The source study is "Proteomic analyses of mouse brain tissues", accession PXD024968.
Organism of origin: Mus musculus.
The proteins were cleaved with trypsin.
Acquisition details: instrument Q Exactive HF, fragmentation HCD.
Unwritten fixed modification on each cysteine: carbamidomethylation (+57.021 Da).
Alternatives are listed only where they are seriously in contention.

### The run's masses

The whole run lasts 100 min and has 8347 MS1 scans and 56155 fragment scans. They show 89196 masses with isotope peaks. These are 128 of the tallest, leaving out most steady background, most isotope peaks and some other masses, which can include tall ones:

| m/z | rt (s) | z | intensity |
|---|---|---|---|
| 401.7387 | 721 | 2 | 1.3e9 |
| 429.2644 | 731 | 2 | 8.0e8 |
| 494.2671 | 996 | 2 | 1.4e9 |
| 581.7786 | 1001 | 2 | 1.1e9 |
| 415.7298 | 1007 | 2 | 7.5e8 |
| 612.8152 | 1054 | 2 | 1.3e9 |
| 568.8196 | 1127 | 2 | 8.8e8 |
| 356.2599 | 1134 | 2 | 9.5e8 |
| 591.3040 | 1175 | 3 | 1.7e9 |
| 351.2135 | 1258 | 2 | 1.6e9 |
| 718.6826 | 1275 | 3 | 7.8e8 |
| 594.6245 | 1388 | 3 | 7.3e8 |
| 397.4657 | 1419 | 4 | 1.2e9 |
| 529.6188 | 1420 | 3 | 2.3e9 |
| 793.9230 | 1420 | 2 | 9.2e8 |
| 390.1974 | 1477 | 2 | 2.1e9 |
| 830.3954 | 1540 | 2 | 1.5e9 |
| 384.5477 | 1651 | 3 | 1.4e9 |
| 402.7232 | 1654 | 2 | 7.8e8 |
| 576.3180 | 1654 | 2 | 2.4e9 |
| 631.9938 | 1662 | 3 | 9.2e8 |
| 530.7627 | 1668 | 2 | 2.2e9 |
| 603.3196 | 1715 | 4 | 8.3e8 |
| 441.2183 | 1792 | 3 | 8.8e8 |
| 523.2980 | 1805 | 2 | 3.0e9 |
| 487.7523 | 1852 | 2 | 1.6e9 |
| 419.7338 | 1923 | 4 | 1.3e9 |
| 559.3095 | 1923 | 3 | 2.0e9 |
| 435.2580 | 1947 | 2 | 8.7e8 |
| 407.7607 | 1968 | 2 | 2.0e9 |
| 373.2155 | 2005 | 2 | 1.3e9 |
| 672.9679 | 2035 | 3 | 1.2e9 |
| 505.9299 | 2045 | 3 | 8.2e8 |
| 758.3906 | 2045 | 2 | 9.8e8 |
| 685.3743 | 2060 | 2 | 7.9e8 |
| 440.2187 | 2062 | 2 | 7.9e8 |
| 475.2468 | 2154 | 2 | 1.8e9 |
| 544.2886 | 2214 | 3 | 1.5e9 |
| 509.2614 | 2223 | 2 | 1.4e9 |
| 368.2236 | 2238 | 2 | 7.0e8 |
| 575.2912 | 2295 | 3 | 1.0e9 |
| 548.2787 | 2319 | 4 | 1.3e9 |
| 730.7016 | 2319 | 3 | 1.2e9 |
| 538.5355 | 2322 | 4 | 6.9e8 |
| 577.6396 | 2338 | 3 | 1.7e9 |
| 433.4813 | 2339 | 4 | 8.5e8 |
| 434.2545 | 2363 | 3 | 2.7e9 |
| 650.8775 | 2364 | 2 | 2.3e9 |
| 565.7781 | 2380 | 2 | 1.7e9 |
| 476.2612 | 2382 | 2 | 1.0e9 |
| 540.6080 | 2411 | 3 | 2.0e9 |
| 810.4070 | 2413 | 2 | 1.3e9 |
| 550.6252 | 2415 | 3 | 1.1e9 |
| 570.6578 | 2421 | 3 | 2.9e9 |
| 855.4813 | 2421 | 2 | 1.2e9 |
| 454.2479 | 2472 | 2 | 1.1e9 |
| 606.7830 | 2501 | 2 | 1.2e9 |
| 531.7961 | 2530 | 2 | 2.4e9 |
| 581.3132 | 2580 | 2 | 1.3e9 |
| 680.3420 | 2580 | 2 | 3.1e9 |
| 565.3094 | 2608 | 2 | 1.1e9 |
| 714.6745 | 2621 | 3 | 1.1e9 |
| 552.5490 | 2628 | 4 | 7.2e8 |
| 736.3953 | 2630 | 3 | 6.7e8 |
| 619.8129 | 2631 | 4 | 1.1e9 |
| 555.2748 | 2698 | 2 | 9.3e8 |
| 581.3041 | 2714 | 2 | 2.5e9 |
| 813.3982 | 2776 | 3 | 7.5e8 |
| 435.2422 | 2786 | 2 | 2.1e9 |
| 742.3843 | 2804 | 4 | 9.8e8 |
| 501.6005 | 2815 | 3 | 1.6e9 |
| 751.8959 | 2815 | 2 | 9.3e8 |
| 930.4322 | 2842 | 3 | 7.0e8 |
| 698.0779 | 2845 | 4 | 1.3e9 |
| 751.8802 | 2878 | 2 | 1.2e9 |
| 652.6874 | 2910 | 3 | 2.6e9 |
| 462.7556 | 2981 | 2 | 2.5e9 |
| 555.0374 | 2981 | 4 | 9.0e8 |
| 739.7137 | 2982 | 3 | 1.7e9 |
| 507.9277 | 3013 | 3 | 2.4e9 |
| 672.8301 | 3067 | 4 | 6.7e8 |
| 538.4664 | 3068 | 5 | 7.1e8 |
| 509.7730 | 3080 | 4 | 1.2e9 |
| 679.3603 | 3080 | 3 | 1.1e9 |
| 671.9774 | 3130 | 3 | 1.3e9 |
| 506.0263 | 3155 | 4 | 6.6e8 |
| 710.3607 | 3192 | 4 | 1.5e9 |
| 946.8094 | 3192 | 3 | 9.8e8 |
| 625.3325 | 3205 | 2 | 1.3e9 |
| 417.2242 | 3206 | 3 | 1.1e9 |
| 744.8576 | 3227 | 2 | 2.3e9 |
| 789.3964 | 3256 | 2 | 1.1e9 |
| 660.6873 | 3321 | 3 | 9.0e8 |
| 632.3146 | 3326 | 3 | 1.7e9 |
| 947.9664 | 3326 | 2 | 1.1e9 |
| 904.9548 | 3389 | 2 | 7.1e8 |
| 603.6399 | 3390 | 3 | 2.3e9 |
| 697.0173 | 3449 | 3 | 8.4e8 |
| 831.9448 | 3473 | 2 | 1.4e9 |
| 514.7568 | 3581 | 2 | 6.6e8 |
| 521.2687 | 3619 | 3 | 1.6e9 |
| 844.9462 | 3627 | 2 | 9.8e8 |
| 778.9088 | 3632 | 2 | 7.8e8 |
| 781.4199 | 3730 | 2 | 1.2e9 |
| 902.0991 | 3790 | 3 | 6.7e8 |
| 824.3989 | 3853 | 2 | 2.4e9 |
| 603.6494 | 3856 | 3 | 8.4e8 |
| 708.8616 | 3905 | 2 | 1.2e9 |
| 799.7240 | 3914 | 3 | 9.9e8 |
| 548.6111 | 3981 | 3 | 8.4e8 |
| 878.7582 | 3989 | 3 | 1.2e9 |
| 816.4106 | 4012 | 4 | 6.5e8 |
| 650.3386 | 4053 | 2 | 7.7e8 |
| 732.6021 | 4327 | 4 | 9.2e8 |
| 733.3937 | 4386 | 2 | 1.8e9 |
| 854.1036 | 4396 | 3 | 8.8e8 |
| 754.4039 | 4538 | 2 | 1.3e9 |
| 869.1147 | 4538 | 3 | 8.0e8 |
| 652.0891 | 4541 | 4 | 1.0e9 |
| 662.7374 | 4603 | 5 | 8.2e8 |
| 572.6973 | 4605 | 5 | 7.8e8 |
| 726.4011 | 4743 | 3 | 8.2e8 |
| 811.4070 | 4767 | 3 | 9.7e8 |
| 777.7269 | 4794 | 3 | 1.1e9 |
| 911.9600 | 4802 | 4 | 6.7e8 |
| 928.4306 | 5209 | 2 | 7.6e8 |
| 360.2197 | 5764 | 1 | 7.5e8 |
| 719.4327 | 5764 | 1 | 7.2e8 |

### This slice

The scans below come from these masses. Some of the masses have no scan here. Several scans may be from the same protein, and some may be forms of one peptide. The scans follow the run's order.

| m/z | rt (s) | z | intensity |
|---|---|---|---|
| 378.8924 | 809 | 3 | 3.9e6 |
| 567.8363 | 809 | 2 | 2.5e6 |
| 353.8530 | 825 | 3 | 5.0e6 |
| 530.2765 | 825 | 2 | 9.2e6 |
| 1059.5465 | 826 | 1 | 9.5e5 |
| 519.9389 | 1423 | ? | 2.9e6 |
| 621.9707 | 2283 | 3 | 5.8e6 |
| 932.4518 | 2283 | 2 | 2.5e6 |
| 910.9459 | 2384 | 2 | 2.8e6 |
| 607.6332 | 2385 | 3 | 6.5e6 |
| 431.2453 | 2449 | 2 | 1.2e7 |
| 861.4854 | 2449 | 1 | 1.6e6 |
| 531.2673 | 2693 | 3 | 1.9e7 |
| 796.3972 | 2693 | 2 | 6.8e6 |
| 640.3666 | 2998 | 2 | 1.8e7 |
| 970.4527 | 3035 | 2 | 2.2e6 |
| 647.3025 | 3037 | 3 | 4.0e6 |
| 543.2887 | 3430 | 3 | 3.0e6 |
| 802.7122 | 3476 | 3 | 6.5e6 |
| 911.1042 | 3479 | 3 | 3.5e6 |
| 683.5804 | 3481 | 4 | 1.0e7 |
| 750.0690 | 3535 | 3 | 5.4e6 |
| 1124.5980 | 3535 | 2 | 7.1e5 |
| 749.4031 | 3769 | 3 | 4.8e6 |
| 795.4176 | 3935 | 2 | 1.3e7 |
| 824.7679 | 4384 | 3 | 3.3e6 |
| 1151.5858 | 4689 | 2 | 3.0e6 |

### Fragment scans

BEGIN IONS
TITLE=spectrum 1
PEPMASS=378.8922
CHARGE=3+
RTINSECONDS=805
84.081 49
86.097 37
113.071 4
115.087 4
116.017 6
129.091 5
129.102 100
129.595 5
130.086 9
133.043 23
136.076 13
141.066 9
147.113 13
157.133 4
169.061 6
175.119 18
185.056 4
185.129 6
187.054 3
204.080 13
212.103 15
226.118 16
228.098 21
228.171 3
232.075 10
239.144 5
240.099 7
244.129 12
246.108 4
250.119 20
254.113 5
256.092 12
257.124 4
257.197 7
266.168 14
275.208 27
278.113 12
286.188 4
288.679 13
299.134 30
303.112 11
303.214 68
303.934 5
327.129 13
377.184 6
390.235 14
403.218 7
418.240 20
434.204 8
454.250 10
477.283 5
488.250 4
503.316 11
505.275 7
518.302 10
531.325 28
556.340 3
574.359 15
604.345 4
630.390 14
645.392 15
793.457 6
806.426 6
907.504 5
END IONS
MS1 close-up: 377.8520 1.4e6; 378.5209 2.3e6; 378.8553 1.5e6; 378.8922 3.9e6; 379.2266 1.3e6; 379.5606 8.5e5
Likeliest peptide: VKNYVIDKR (prob. 99%)
Protein: Titin (Ttn, A2ASS6)
Fragment ions:
303.214 y2
84.081 K-NH3 immonium
86.097 L/I immonium
531.325 y4
418.240 y3
175.119 y1
266.168 y4²⁺
630.390 y5
136.076 Y immonium
454.250 y7²⁺
518.302 y8²⁺
505.275 b4
793.457 y6
377.184 int. NYV
477.283 a4
907.504 y7
604.345 b5
488.250 b4-NH3
286.188 y2-NH3
228.171 b2

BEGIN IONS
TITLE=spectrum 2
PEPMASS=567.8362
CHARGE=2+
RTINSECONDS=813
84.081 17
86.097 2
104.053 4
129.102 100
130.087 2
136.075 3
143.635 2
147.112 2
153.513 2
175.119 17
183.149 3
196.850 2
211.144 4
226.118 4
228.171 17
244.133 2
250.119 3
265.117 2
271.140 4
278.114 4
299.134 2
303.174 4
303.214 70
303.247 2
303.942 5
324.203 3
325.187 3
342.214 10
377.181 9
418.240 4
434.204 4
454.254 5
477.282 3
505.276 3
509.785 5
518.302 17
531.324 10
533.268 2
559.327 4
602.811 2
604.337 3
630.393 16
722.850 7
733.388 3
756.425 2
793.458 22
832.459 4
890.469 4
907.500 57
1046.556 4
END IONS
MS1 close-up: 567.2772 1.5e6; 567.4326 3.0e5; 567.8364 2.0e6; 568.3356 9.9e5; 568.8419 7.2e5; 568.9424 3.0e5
Same neutral mass as scan 1, in a different charge state and at about the same time. Recurring here: that scan's y2, y3, y4, y5, y6, y7, y7²⁺ and y8²⁺.
Likeliest peptide: VKNYVIDKR (prob. 99%)
Protein: Titin (Ttn, A2ASS6)
Fragment ions:
303.214 y2
907.500 y7
793.458 y6
518.302 y8²⁺
84.081 K-NH3 immonium
175.119 y1
228.171 b2
630.393 y5
531.324 y4
342.214 b3
377.181 int. NYV
454.254 y7²⁺
509.785 y8-NH3²⁺
890.469 y7-NH3
832.459 b7
211.144 b2-NH3
278.114 int. NY
418.240 y3
559.327 precursor-NH3²⁺
325.187 b3-NH3
324.203 b3-H2O
250.119 int. NY-CO
136.075 Y immonium
477.282 a4
505.276 b4
86.097 L/I immonium

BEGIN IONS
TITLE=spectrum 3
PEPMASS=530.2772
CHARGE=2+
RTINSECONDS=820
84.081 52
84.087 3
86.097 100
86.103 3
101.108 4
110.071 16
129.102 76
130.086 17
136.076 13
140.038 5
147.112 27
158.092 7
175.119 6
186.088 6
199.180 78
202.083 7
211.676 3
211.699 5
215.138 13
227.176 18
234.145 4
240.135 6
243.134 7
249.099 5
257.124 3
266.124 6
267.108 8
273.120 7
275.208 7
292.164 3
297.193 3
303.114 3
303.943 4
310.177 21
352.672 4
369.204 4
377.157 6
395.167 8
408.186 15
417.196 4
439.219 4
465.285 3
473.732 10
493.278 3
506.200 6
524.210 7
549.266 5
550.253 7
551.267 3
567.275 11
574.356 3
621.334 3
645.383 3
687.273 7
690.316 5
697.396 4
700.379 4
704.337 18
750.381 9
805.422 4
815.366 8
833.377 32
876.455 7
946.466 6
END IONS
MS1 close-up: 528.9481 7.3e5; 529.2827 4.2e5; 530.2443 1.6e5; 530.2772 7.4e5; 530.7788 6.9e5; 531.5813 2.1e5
Likeliest peptide: LIEHQEYK (prob. 99%)
Protein: Titin (Ttn, A2ASS6)
Fragment ions:
86.097 L/I immonium
199.180 a2
129.102 y1-H2O
84.081 K-NH3 immonium
833.377 y6
147.112 y1
310.177 y2
704.337 y5
227.176 b2
130.086 y1-NH3
110.071 H immonium
408.186 y6-H2O²⁺
215.138 int. IE-CO
136.076 Y immonium
567.275 y4
473.732 y7²⁺
750.381 b6
395.167 int. EHQ
815.366 y6-H2O
267.108 int. EH
550.253 y4-NH3
243.134 int. IE
524.210 int. EHQE
377.157 int. EHQ-H2O
946.466 y7
266.124 int. HQ
249.099 int. EH-H2O
549.266 y4-H2O
439.219 y3
101.108 K immonium
417.196 y6²⁺
352.672 y5²⁺
621.334 b5
292.164 y2-H2O
465.285 a4
493.278 b4

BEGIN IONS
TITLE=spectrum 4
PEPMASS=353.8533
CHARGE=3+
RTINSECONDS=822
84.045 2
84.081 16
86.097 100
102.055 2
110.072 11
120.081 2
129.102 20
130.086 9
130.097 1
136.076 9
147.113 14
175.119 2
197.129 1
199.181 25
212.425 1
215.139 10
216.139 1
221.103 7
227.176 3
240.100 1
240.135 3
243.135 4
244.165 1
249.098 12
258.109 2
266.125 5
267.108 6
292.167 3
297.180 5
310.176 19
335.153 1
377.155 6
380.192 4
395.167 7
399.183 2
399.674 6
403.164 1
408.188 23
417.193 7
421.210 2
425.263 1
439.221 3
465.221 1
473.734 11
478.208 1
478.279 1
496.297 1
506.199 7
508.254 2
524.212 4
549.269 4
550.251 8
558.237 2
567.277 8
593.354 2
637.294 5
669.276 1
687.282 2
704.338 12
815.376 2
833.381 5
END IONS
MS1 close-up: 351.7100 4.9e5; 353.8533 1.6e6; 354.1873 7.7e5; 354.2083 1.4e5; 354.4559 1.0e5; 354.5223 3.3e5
The same neutral mass as scan 3, at another charge and at about the same time. Shared peaks include that scan's y1, y2, y3, y4, y5, y6, y6²⁺ and y7²⁺.
Likeliest peptide: LIEHQEYK (prob. 99%)
Protein: Titin (Ttn, A2ASS6)
Fragment ions:
86.097 L/I immonium
199.181 a2
408.188 y6-H2O²⁺
129.102 y1-H2O
310.176 y2
84.081 K-NH3 immonium
147.113 y1
704.338 y5
249.098 int. EH-H2O
110.072 H immonium
473.734 y7²⁺
215.139 int. IE-CO
130.086 y1-NH3
136.076 Y immonium
550.251 y4-NH3
567.277 y4
417.193 y6²⁺
395.167 int. EHQ
267.108 int. EH
377.155 int. EHQ-H2O
833.381 y6
266.125 int. HQ
380.192 int. IEH
549.269 y4-H2O
524.212 int. EHQE
243.135 int. IE
439.221 y3
292.167 y2-H2O
227.176 b2
421.210 y3-H2O
258.109 int. QE
84.045 E-H2O immonium
815.376 y6-H2O
102.055 E immonium
508.254 int. IEHQ
465.221 y7-NH3²⁺
240.100 int. QE-H2O

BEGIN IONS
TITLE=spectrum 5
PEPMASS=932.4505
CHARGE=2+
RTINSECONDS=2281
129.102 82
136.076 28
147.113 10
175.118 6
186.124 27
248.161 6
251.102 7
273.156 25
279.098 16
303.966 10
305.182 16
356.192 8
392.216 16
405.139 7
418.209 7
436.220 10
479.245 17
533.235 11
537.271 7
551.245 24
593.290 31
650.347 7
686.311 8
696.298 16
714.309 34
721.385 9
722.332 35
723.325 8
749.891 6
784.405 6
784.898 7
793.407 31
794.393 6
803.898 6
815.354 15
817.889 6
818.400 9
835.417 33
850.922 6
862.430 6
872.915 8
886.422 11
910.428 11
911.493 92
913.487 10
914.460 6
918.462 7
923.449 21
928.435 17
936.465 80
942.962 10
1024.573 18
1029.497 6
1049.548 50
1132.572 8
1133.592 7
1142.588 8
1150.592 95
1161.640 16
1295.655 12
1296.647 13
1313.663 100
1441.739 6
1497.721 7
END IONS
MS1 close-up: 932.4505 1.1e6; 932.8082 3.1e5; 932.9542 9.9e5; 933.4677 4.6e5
Likeliest peptide: YDSGKYTLTLENSSGTK (prob. 99%)
Protein: Titin (Ttn, A2ASS6)
Fragment ions:
1313.663 y12
1150.592 y11
129.102 y1-H2O
936.465 y9
1049.548 y10
722.332 y7
714.309 b6
835.417 y8
593.290 y6
793.407 y15²⁺
136.076 Y immonium
186.124 int. GK
273.156 int. SGK
551.245 b5
923.449 precursor-H2O²⁺
479.245 y5
928.435 b8
392.216 y4
279.098 b2
305.182 y3
696.298 b6-H2O
815.354 b7
1296.647 y12-H2O iso1
1295.655 y12-H2O
910.428 b8-H2O
533.235 b5-H2O
436.220 int. SGKY
147.113 y1
721.385 y13²⁺
686.311 a6
405.139 b4-H2O
251.102 a2
918.462 y9-H2O
418.209 y8²⁺
784.898 y15-NH3²⁺
850.922 y16²⁺
749.891 y14²⁺
248.161 y2
784.405 y15-H2O²⁺
1029.497 b9

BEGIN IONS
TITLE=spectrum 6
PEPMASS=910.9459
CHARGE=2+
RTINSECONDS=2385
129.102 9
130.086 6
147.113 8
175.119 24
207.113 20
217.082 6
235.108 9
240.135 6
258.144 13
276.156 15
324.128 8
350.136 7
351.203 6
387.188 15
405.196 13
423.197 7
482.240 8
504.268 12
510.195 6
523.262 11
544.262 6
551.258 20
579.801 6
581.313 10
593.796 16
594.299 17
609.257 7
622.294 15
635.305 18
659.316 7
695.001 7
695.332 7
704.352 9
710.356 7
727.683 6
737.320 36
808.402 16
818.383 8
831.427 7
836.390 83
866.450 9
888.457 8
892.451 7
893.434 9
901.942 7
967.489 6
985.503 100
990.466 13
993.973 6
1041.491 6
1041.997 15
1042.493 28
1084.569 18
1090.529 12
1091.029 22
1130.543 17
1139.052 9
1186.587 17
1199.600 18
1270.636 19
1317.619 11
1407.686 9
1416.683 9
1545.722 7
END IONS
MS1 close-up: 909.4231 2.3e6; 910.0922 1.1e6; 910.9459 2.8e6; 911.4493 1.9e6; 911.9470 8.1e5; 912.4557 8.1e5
Likeliest peptide: AGVGEHADVPGPVMVEEK (prob. 99%)
Protein: Titin (Ttn, A2ASS6)
Fragment ions:
985.503 y9
836.390 b9
737.320 b8
551.258 b6
1270.636 y12
635.305 y5
1084.569 y10
1199.600 y11
1186.587 b13
594.299 a7
593.796 b13²⁺
622.294 b7
276.156 y2
387.188 y3-H2O
258.144 y2-H2O
990.466 b11
405.196 y3
504.268 y4
1317.619 b14
523.262 a6
581.313 int. PGPVMV
1416.683 b15
1407.686 y13
129.102 y1-H2O
704.352 y13²⁺
482.240 int. PGPVM
324.128 int. GEH
147.113 y1
818.383 b9-H2O
888.457 y8
901.942 precursor-H2O²⁺
659.316 b14²⁺
831.427 y7
1545.722 b16
423.197 int. VGEH
351.203 int. VPGP
967.489 y9-H2O
130.086 y1-NH3
544.262 b12²⁺

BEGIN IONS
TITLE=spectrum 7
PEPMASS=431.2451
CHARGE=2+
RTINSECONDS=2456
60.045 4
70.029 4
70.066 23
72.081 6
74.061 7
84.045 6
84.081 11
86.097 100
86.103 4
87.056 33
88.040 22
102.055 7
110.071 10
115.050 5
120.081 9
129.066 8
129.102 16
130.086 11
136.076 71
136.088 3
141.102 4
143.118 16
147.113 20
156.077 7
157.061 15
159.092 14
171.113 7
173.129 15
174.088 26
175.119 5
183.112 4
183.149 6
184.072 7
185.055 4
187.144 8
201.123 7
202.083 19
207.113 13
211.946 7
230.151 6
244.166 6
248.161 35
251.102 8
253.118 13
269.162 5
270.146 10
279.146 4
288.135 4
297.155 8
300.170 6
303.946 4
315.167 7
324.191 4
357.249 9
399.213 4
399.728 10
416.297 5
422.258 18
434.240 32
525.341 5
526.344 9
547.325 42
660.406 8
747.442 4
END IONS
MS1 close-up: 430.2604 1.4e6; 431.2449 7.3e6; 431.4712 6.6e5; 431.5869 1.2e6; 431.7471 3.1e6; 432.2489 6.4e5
Likeliest peptide: NSILWTK (prob. 99%)
Protein: Titin (Ttn, A2ASS6)
Fragment ions:
86.097 L/I immonium
547.325 y4
248.161 y2
87.056 a1
434.240 y3
174.088 a2
147.113 y1
202.083 b2
129.102 y1-H2O
173.129 int. SI-CO
159.092 W immonium
84.081 K-NH3 immonium
130.086 y1-NH3
660.406 y5
297.155 b3-H2O
184.072 b2-H2O
315.167 b3
201.123 int. SI
74.061 T immonium
300.170 int. LW
230.151 y2-H2O
747.442 y6
185.055 b2-NH3
60.045 S immonium
288.135 int. WT
183.112 int. SI-H2O

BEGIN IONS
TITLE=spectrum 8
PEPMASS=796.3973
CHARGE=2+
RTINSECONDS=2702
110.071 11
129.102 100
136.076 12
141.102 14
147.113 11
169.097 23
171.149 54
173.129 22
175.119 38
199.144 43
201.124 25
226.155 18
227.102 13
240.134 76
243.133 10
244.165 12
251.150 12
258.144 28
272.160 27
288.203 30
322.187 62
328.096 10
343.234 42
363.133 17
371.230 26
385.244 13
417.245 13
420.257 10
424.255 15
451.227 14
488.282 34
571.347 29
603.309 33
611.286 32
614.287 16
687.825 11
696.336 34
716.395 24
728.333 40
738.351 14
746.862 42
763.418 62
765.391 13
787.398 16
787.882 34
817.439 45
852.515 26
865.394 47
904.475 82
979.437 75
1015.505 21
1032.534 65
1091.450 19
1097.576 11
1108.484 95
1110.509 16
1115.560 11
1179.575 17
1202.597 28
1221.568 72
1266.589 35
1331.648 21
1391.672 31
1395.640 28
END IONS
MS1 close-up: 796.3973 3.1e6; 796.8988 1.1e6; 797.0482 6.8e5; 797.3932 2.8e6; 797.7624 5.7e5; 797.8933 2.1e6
Likeliest peptide: VTGLLENHNYEFR (prob. 99%)
Protein: Titin (Ttn, A2ASS6)
Fragment ions:
1108.484 y8
240.134 b3-H2O
979.437 y7
1221.568 y9
322.187 y2
865.394 y6
746.862 y12²⁺
343.234 a4
728.333 y5
175.119 y1
787.882 precursor-NH3²⁺
696.336 y11²⁺
611.286 y9²⁺
1391.672 y11
258.144 b3
272.160 int. TGL
371.230 b4
201.124 b2
173.129 a2
1091.450 y8-NH3
614.287 y4
787.398 precursor-H2O²⁺
451.227 y3
738.351 y12-NH3²⁺
385.244 int. TGLL
136.076 Y immonium
110.071 H immonium
687.825 y11-NH3²⁺
243.133 int. LE
Likely interfering peptide: VVESM[Oxidation]QSTLDAEIR (2+), giving b2 199.144, y2 288.203, y3 417.245, y4 488.282, y5 603.309, y6 716.395, y7 817.439, y8 904.475, y9 1032.534, y12 1395.640

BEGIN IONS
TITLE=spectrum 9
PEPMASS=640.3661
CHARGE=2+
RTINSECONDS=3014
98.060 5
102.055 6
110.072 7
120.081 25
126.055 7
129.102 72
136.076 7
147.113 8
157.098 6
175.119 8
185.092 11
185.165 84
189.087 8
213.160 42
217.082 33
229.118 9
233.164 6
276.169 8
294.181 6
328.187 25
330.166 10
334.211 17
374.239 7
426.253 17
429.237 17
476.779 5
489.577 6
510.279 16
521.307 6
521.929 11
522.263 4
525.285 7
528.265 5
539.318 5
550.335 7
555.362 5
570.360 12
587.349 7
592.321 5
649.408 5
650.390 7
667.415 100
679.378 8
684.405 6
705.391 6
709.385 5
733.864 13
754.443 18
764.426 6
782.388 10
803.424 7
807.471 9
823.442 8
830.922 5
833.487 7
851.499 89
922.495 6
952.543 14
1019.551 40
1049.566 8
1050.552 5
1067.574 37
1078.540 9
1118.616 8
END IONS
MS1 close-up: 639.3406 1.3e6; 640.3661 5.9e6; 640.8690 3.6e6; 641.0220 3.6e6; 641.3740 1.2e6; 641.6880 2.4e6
Likeliest peptide: VLDTPSPPVNLK (prob. 99%)
Protein: Titin (Ttn, A2ASS6)
Fragment ions:
667.415 y6
851.499 y8
185.165 a2
129.102 y1-H2O
213.160 b2
1067.574 y10
217.082 int. DT
328.187 b3
754.443 y7
426.253 y8²⁺
429.237 b4
334.211 y6²⁺
952.543 y9
570.360 y5
185.092 int. PS
330.166 int. LDT
229.118 int. LD
147.113 y1
189.087 int. DT-CO
1049.566 y10-H2O
525.285 y10-H2O²⁺
374.239 y3
833.487 y8-H2O
650.390 y6-NH3
157.098 int. PS-CO
521.307 int. PPVNL
294.181 int. PPV
476.779 y9²⁺
1050.552 y10-NH3

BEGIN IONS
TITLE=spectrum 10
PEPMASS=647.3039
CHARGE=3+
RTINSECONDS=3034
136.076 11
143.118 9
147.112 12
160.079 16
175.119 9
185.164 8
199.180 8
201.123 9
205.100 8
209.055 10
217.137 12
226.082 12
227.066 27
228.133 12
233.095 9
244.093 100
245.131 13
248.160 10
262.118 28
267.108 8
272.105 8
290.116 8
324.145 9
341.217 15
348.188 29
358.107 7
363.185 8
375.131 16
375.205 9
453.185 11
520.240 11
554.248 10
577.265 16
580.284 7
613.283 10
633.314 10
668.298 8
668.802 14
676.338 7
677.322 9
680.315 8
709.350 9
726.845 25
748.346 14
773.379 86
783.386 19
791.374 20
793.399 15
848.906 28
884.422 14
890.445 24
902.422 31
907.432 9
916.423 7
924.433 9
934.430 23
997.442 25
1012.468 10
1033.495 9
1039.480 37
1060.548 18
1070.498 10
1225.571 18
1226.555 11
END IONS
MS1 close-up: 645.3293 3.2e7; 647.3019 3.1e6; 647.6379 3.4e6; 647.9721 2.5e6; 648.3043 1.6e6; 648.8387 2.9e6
Likeliest peptide: DQMLVQWHEPVNDGGSK (prob. 99%)
Protein: Titin (Ttn, A2ASS6)
Fragment ions:
244.093 b2
773.379 y8
1039.480 y10
902.422 y9
348.188 y4
848.906 y15²⁺
227.066 b2-NH3
726.845 y13²⁺
783.386 y14²⁺
1225.571 y11
577.265 y6
375.131 b3
341.217 int. LVQ
668.802 y12-NH3²⁺
884.422 y9-H2O
245.131 int. ML
217.137 int. ML-CO
228.133 int. VQ
226.082 b2-H2O
147.112 y1
520.240 y10²⁺
453.185 int. WHE
613.283 y11²⁺
677.322 y12²⁺
324.145 int. WH
668.298 y12-H2O²⁺
267.108 int. HE
358.107 b3-NH3
676.338 y7

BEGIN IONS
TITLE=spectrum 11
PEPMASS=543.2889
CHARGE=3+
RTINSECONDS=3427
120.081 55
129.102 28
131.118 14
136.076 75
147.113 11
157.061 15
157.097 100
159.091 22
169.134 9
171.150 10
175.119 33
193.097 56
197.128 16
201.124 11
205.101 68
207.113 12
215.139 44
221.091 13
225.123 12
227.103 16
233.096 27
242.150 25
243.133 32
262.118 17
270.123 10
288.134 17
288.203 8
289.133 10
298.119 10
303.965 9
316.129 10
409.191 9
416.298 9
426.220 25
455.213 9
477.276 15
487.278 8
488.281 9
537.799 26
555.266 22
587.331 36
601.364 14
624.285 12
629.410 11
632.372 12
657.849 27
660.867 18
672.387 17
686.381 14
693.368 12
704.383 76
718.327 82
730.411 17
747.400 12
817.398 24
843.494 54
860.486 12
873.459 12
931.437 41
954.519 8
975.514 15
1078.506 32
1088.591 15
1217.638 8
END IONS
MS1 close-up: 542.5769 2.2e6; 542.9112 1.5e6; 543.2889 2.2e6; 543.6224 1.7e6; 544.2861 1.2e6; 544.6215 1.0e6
Likeliest peptide: LEAPELDLDSELRK (prob. 90%)
Protein: Titin (Ttn, A2ASS6)
Fragment ions:
215.139 a2
243.133 b2
129.102 y1-H2O
657.849 y11²⁺
975.514 y8
1088.591 y9
747.400 y6
860.486 y7
632.372 y5
225.123 b2-H2O
693.368 y12²⁺
147.113 y1
416.298 y3
1217.638 y10
Likely interfering peptide: TMEWFNVYEHNR (3+), giving y1 175.119, b2 233.096, y3 426.220, y4 555.266, y5 718.327, y6 817.398, y7 931.437, y8 1078.506

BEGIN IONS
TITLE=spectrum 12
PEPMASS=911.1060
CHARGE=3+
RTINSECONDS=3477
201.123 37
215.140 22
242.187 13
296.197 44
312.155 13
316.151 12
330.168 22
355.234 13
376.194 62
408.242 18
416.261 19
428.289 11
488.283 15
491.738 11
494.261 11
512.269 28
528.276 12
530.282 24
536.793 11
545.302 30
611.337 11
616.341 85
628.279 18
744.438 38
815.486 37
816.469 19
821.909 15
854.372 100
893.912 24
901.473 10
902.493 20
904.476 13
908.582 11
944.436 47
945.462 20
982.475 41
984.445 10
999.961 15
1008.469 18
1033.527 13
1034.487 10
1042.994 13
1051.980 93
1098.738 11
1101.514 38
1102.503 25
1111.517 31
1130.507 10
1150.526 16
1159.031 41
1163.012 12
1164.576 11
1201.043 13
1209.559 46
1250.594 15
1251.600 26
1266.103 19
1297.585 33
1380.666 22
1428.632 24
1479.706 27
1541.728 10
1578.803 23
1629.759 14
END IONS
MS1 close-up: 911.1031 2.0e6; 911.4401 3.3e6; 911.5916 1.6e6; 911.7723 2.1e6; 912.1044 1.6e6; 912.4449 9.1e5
Likeliest peptide: VTLTDVSQTSASLMWEKPEHDGGSR (prob. 99%)
Protein: Titin (Ttn, A2ASS6)
Fragment ions:
854.372 y8
1051.980 y19²⁺
376.194 y4
944.436 y17²⁺
1209.559 y22²⁺
296.197 b3-H2O
982.475 y9
1159.031 y21²⁺
1101.514 y20²⁺
201.123 b2
1297.585 y11
1111.517 y10
512.269 b5-H2O
1428.632 y12
893.912 y16²⁺
530.282 b5
215.140 int. TL
330.168 int. LTD
1266.103 y23²⁺
1008.469 y18²⁺
628.279 y6
1150.526 y21-NH3²⁺
999.961 y18-NH3²⁺
1201.043 y22-NH3²⁺
312.155 int. LTD-H2O
316.151 int. TDV
611.337 b6-H2O
491.738 y9²⁺
1541.728 y13

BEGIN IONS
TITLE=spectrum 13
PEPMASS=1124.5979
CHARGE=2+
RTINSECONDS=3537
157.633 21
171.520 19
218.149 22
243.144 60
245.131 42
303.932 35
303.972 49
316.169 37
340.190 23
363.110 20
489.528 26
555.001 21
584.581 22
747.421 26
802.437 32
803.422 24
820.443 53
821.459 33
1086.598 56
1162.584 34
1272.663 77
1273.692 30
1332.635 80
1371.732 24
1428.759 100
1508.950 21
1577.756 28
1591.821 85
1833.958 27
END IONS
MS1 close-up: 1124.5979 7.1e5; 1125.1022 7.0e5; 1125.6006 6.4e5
Likeliest peptide: IMAVNKYGVGEPLESESLIAK (prob. 99%)
Protein: Titin (Ttn, A2ASS6)
Fragment ions:
1428.759 y14
1591.821 y15
1272.663 y12
243.144 int. NK
1086.598 y10
820.443 b7
245.131 b2
316.169 b3
1162.584 b11
802.437 b7-H2O
1833.958 y17
747.421 y7
803.422 b7-NH3
1371.732 y13
218.149 y2

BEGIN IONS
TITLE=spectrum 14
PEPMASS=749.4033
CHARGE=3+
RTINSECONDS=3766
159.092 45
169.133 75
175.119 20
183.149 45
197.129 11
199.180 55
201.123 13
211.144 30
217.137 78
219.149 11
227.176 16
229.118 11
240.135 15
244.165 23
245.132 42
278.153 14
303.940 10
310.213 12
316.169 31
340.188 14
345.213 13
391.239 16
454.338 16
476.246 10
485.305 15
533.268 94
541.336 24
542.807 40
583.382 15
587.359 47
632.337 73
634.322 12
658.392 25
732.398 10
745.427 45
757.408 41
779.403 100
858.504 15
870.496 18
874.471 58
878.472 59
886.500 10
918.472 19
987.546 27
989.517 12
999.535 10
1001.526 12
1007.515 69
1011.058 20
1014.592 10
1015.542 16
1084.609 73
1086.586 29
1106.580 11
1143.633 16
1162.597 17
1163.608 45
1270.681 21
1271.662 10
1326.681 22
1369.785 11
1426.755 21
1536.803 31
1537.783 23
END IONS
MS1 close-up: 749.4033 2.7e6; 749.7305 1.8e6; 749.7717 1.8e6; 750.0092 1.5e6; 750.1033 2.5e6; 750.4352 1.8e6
Likeliest peptide: IMAVNKYGVGEPLESAPVLMK (prob. 99%)
Protein: Titin (Ttn, A2ASS6)
Fragment ions:
217.137 a2
1084.609 y10
874.471 y8
587.359 y5
745.427 y7
245.132 b2
542.807 y10²⁺
316.169 b3
987.546 y9
658.392 y6
1270.681 y12
1426.755 y14
1162.597 b11
391.239 y3
1015.542 b10-H2O
278.153 y2
340.188 int. EPL
310.213 int. PVL
Likely interfering peptide: LIKVEKPLYGVEVFVGETAR (3+), giving y1 175.119, b2 227.176, b4 454.338, y4 476.246, y5 533.268, b5 583.382, y6 632.337, y7 779.403, y8 878.472, y9 1007.515, y10 1106.580, y11 1163.608, y14 1536.803

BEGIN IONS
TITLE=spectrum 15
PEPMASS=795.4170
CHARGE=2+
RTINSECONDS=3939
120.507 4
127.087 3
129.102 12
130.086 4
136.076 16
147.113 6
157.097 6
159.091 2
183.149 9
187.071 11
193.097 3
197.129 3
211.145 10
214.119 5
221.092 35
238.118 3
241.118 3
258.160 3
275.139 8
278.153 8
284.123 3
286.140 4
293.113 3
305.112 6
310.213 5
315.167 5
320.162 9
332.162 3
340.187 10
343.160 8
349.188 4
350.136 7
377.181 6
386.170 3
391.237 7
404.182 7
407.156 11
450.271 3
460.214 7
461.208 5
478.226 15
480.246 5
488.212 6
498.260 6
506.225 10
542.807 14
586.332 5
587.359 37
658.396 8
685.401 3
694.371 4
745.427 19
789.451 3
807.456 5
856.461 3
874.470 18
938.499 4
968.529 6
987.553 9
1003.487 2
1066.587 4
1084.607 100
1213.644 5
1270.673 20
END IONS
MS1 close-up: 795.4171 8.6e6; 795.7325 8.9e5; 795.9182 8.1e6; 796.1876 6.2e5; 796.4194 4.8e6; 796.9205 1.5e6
Compared with scan 14, this peptide measures about 656.37 Da lighter. Shared peaks include scan 14's y5, y6, y7, y8, y9, y10, y10²⁺ and y12. Shifted by that mass: scan 14's b11 to 506.225 (b5 here).
Likeliest peptide: YGVGEPLESAPVLMK (prob. 99%)
Protein: Titin (Ttn, A2ASS6)
Fragment ions:
1084.607 y10
587.359 y5
221.092 b2
1270.673 y12
745.427 y7
874.470 y8
136.076 Y immonium
478.226 a5
542.807 y10²⁺
129.102 y1-H2O
187.071 int. GE
340.187 int. EPL
211.145 int. PL
506.225 b5
987.553 y9
320.162 b3
183.149 int. PL-CO
278.153 y2
658.396 y6
343.160 int. GVGE
391.237 y3
147.113 y1
488.212 b5-H2O
157.097 int. GV
377.181 b4
214.119 int. GVG
310.213 int. PVL
1213.644 y11
130.086 y1-NH3
349.188 a4
1066.587 y10-H2O
286.140 int. VGE
284.123 int. GEP
193.097 a2
856.461 y8-H2O
197.129 int. PV

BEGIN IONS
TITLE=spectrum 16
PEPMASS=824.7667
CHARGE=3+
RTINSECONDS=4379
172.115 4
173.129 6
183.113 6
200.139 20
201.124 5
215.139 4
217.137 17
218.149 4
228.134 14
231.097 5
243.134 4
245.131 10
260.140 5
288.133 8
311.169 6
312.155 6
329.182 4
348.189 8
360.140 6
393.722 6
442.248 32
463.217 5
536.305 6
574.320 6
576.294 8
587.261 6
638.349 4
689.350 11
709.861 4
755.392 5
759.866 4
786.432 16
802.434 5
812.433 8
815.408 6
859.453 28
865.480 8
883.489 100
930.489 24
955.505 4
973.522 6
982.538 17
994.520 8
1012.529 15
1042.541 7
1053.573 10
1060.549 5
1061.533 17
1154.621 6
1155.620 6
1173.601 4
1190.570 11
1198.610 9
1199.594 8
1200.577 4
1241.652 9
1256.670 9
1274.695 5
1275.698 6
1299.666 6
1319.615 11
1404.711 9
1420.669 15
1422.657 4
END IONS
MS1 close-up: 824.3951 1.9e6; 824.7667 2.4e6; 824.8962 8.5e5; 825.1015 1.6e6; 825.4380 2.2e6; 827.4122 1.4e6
Likeliest peptide: VTEITKDSVSITWEPPLLDGGSK (prob. 99%)
Protein: Titin (Ttn, A2ASS6)
Fragment ions:
883.489 y9
442.248 y9²⁺
786.432 y8
1012.529 y10
1198.610 y11
1256.670 b12-H2O
288.133 int. TW
348.189 y4
576.294 y6
865.480 y9-H2O
994.520 y10-H2O
1042.541 b10-H2O
973.522 b9
1155.620 b11-H2O
183.113 b2-H2O
312.155 b3-H2O
536.305 int. PPLLD
173.129 a2
393.722 y8²⁺
1299.666 y12
1275.698 b12 iso1
201.124 b2
1274.695 b12
231.097 int. TE
1060.549 b10
463.217 y5
260.140 int. TW-CO
215.139 int. IT
955.505 b9-H2O
243.134 int. EI
Likely interfering peptide: NLTEEMAGLDENIAK (2+), giving y2 218.149, b2 228.134, b3 329.182, y5 574.320, y6 689.350, y7 802.434, y8 859.453, y9 930.489, y10 1061.533, y11 1190.570, y12 1319.615, y13 1420.669

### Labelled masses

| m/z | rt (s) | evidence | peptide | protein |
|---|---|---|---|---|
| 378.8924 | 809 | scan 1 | VKNYVIDKR | Ttn |
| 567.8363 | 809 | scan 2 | VKNYVIDKR | Ttn |
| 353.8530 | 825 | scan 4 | LIEHQEYK | Ttn |
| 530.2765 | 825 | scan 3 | LIEHQEYK | Ttn |
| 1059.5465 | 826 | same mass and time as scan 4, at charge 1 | LIEHQEYK | Ttn |
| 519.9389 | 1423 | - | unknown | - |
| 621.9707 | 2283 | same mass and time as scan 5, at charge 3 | YDSGKYTLTLENSSGTK | Ttn |
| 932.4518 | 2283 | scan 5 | YDSGKYTLTLENSSGTK | Ttn |
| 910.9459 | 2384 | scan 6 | AGVGEHADVPGPVMVEEK | Ttn |
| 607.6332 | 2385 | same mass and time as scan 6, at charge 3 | AGVGEHADVPGPVMVEEK | Ttn |
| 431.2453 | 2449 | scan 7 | NSILWTK | Ttn |
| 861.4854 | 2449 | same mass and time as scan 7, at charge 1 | NSILWTK | Ttn |
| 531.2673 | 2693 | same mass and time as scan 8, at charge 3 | VTGLLENHNYEFR | Ttn |
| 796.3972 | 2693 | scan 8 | VTGLLENHNYEFR | Ttn |
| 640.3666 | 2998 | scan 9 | VLDTPSPPVNLK | Ttn |
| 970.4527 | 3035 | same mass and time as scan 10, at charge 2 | DQMLVQWHEPVNDGGSK | Ttn |
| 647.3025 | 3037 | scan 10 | DQMLVQWHEPVNDGGSK | Ttn |
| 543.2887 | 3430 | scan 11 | LEAPELDLDSELRK | Ttn |
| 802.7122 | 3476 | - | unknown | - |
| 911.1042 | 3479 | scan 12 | VTLTDVSQTSASLMWEKPEHDGGSR | Ttn |
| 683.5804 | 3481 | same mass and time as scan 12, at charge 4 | VTLTDVSQTSASLMWEKPEHDGGSR | Ttn |
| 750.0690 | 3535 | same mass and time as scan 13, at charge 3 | IMAVNKYGVGEPLESESLIAK | Ttn |
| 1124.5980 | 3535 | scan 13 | IMAVNKYGVGEPLESESLIAK | Ttn |
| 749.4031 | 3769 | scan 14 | IMAVNKYGVGEPLESAPVLMK | Ttn |
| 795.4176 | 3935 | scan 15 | YGVGEPLESAPVLMK | Ttn |
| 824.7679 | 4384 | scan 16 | VTEITKDSVSITWEPPLLDGGSK | Ttn |
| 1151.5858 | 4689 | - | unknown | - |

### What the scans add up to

- Scans 1, 2, 3, 4, 5, 6, 7, 8, 9, 10, 11, 12, 13, 14, 15 and 16: 14 peptides of Titin (Ttn, A2ASS6). These scans cover residues 24500-24520, 24587-24599, 24708-24725, 24795-24811, 24819-24853, 25254-25260, 25582-25602, 25774-25781, 25808-25821, 25936-25944, 26008-26032 and 26308-26324 of its 35213 residues.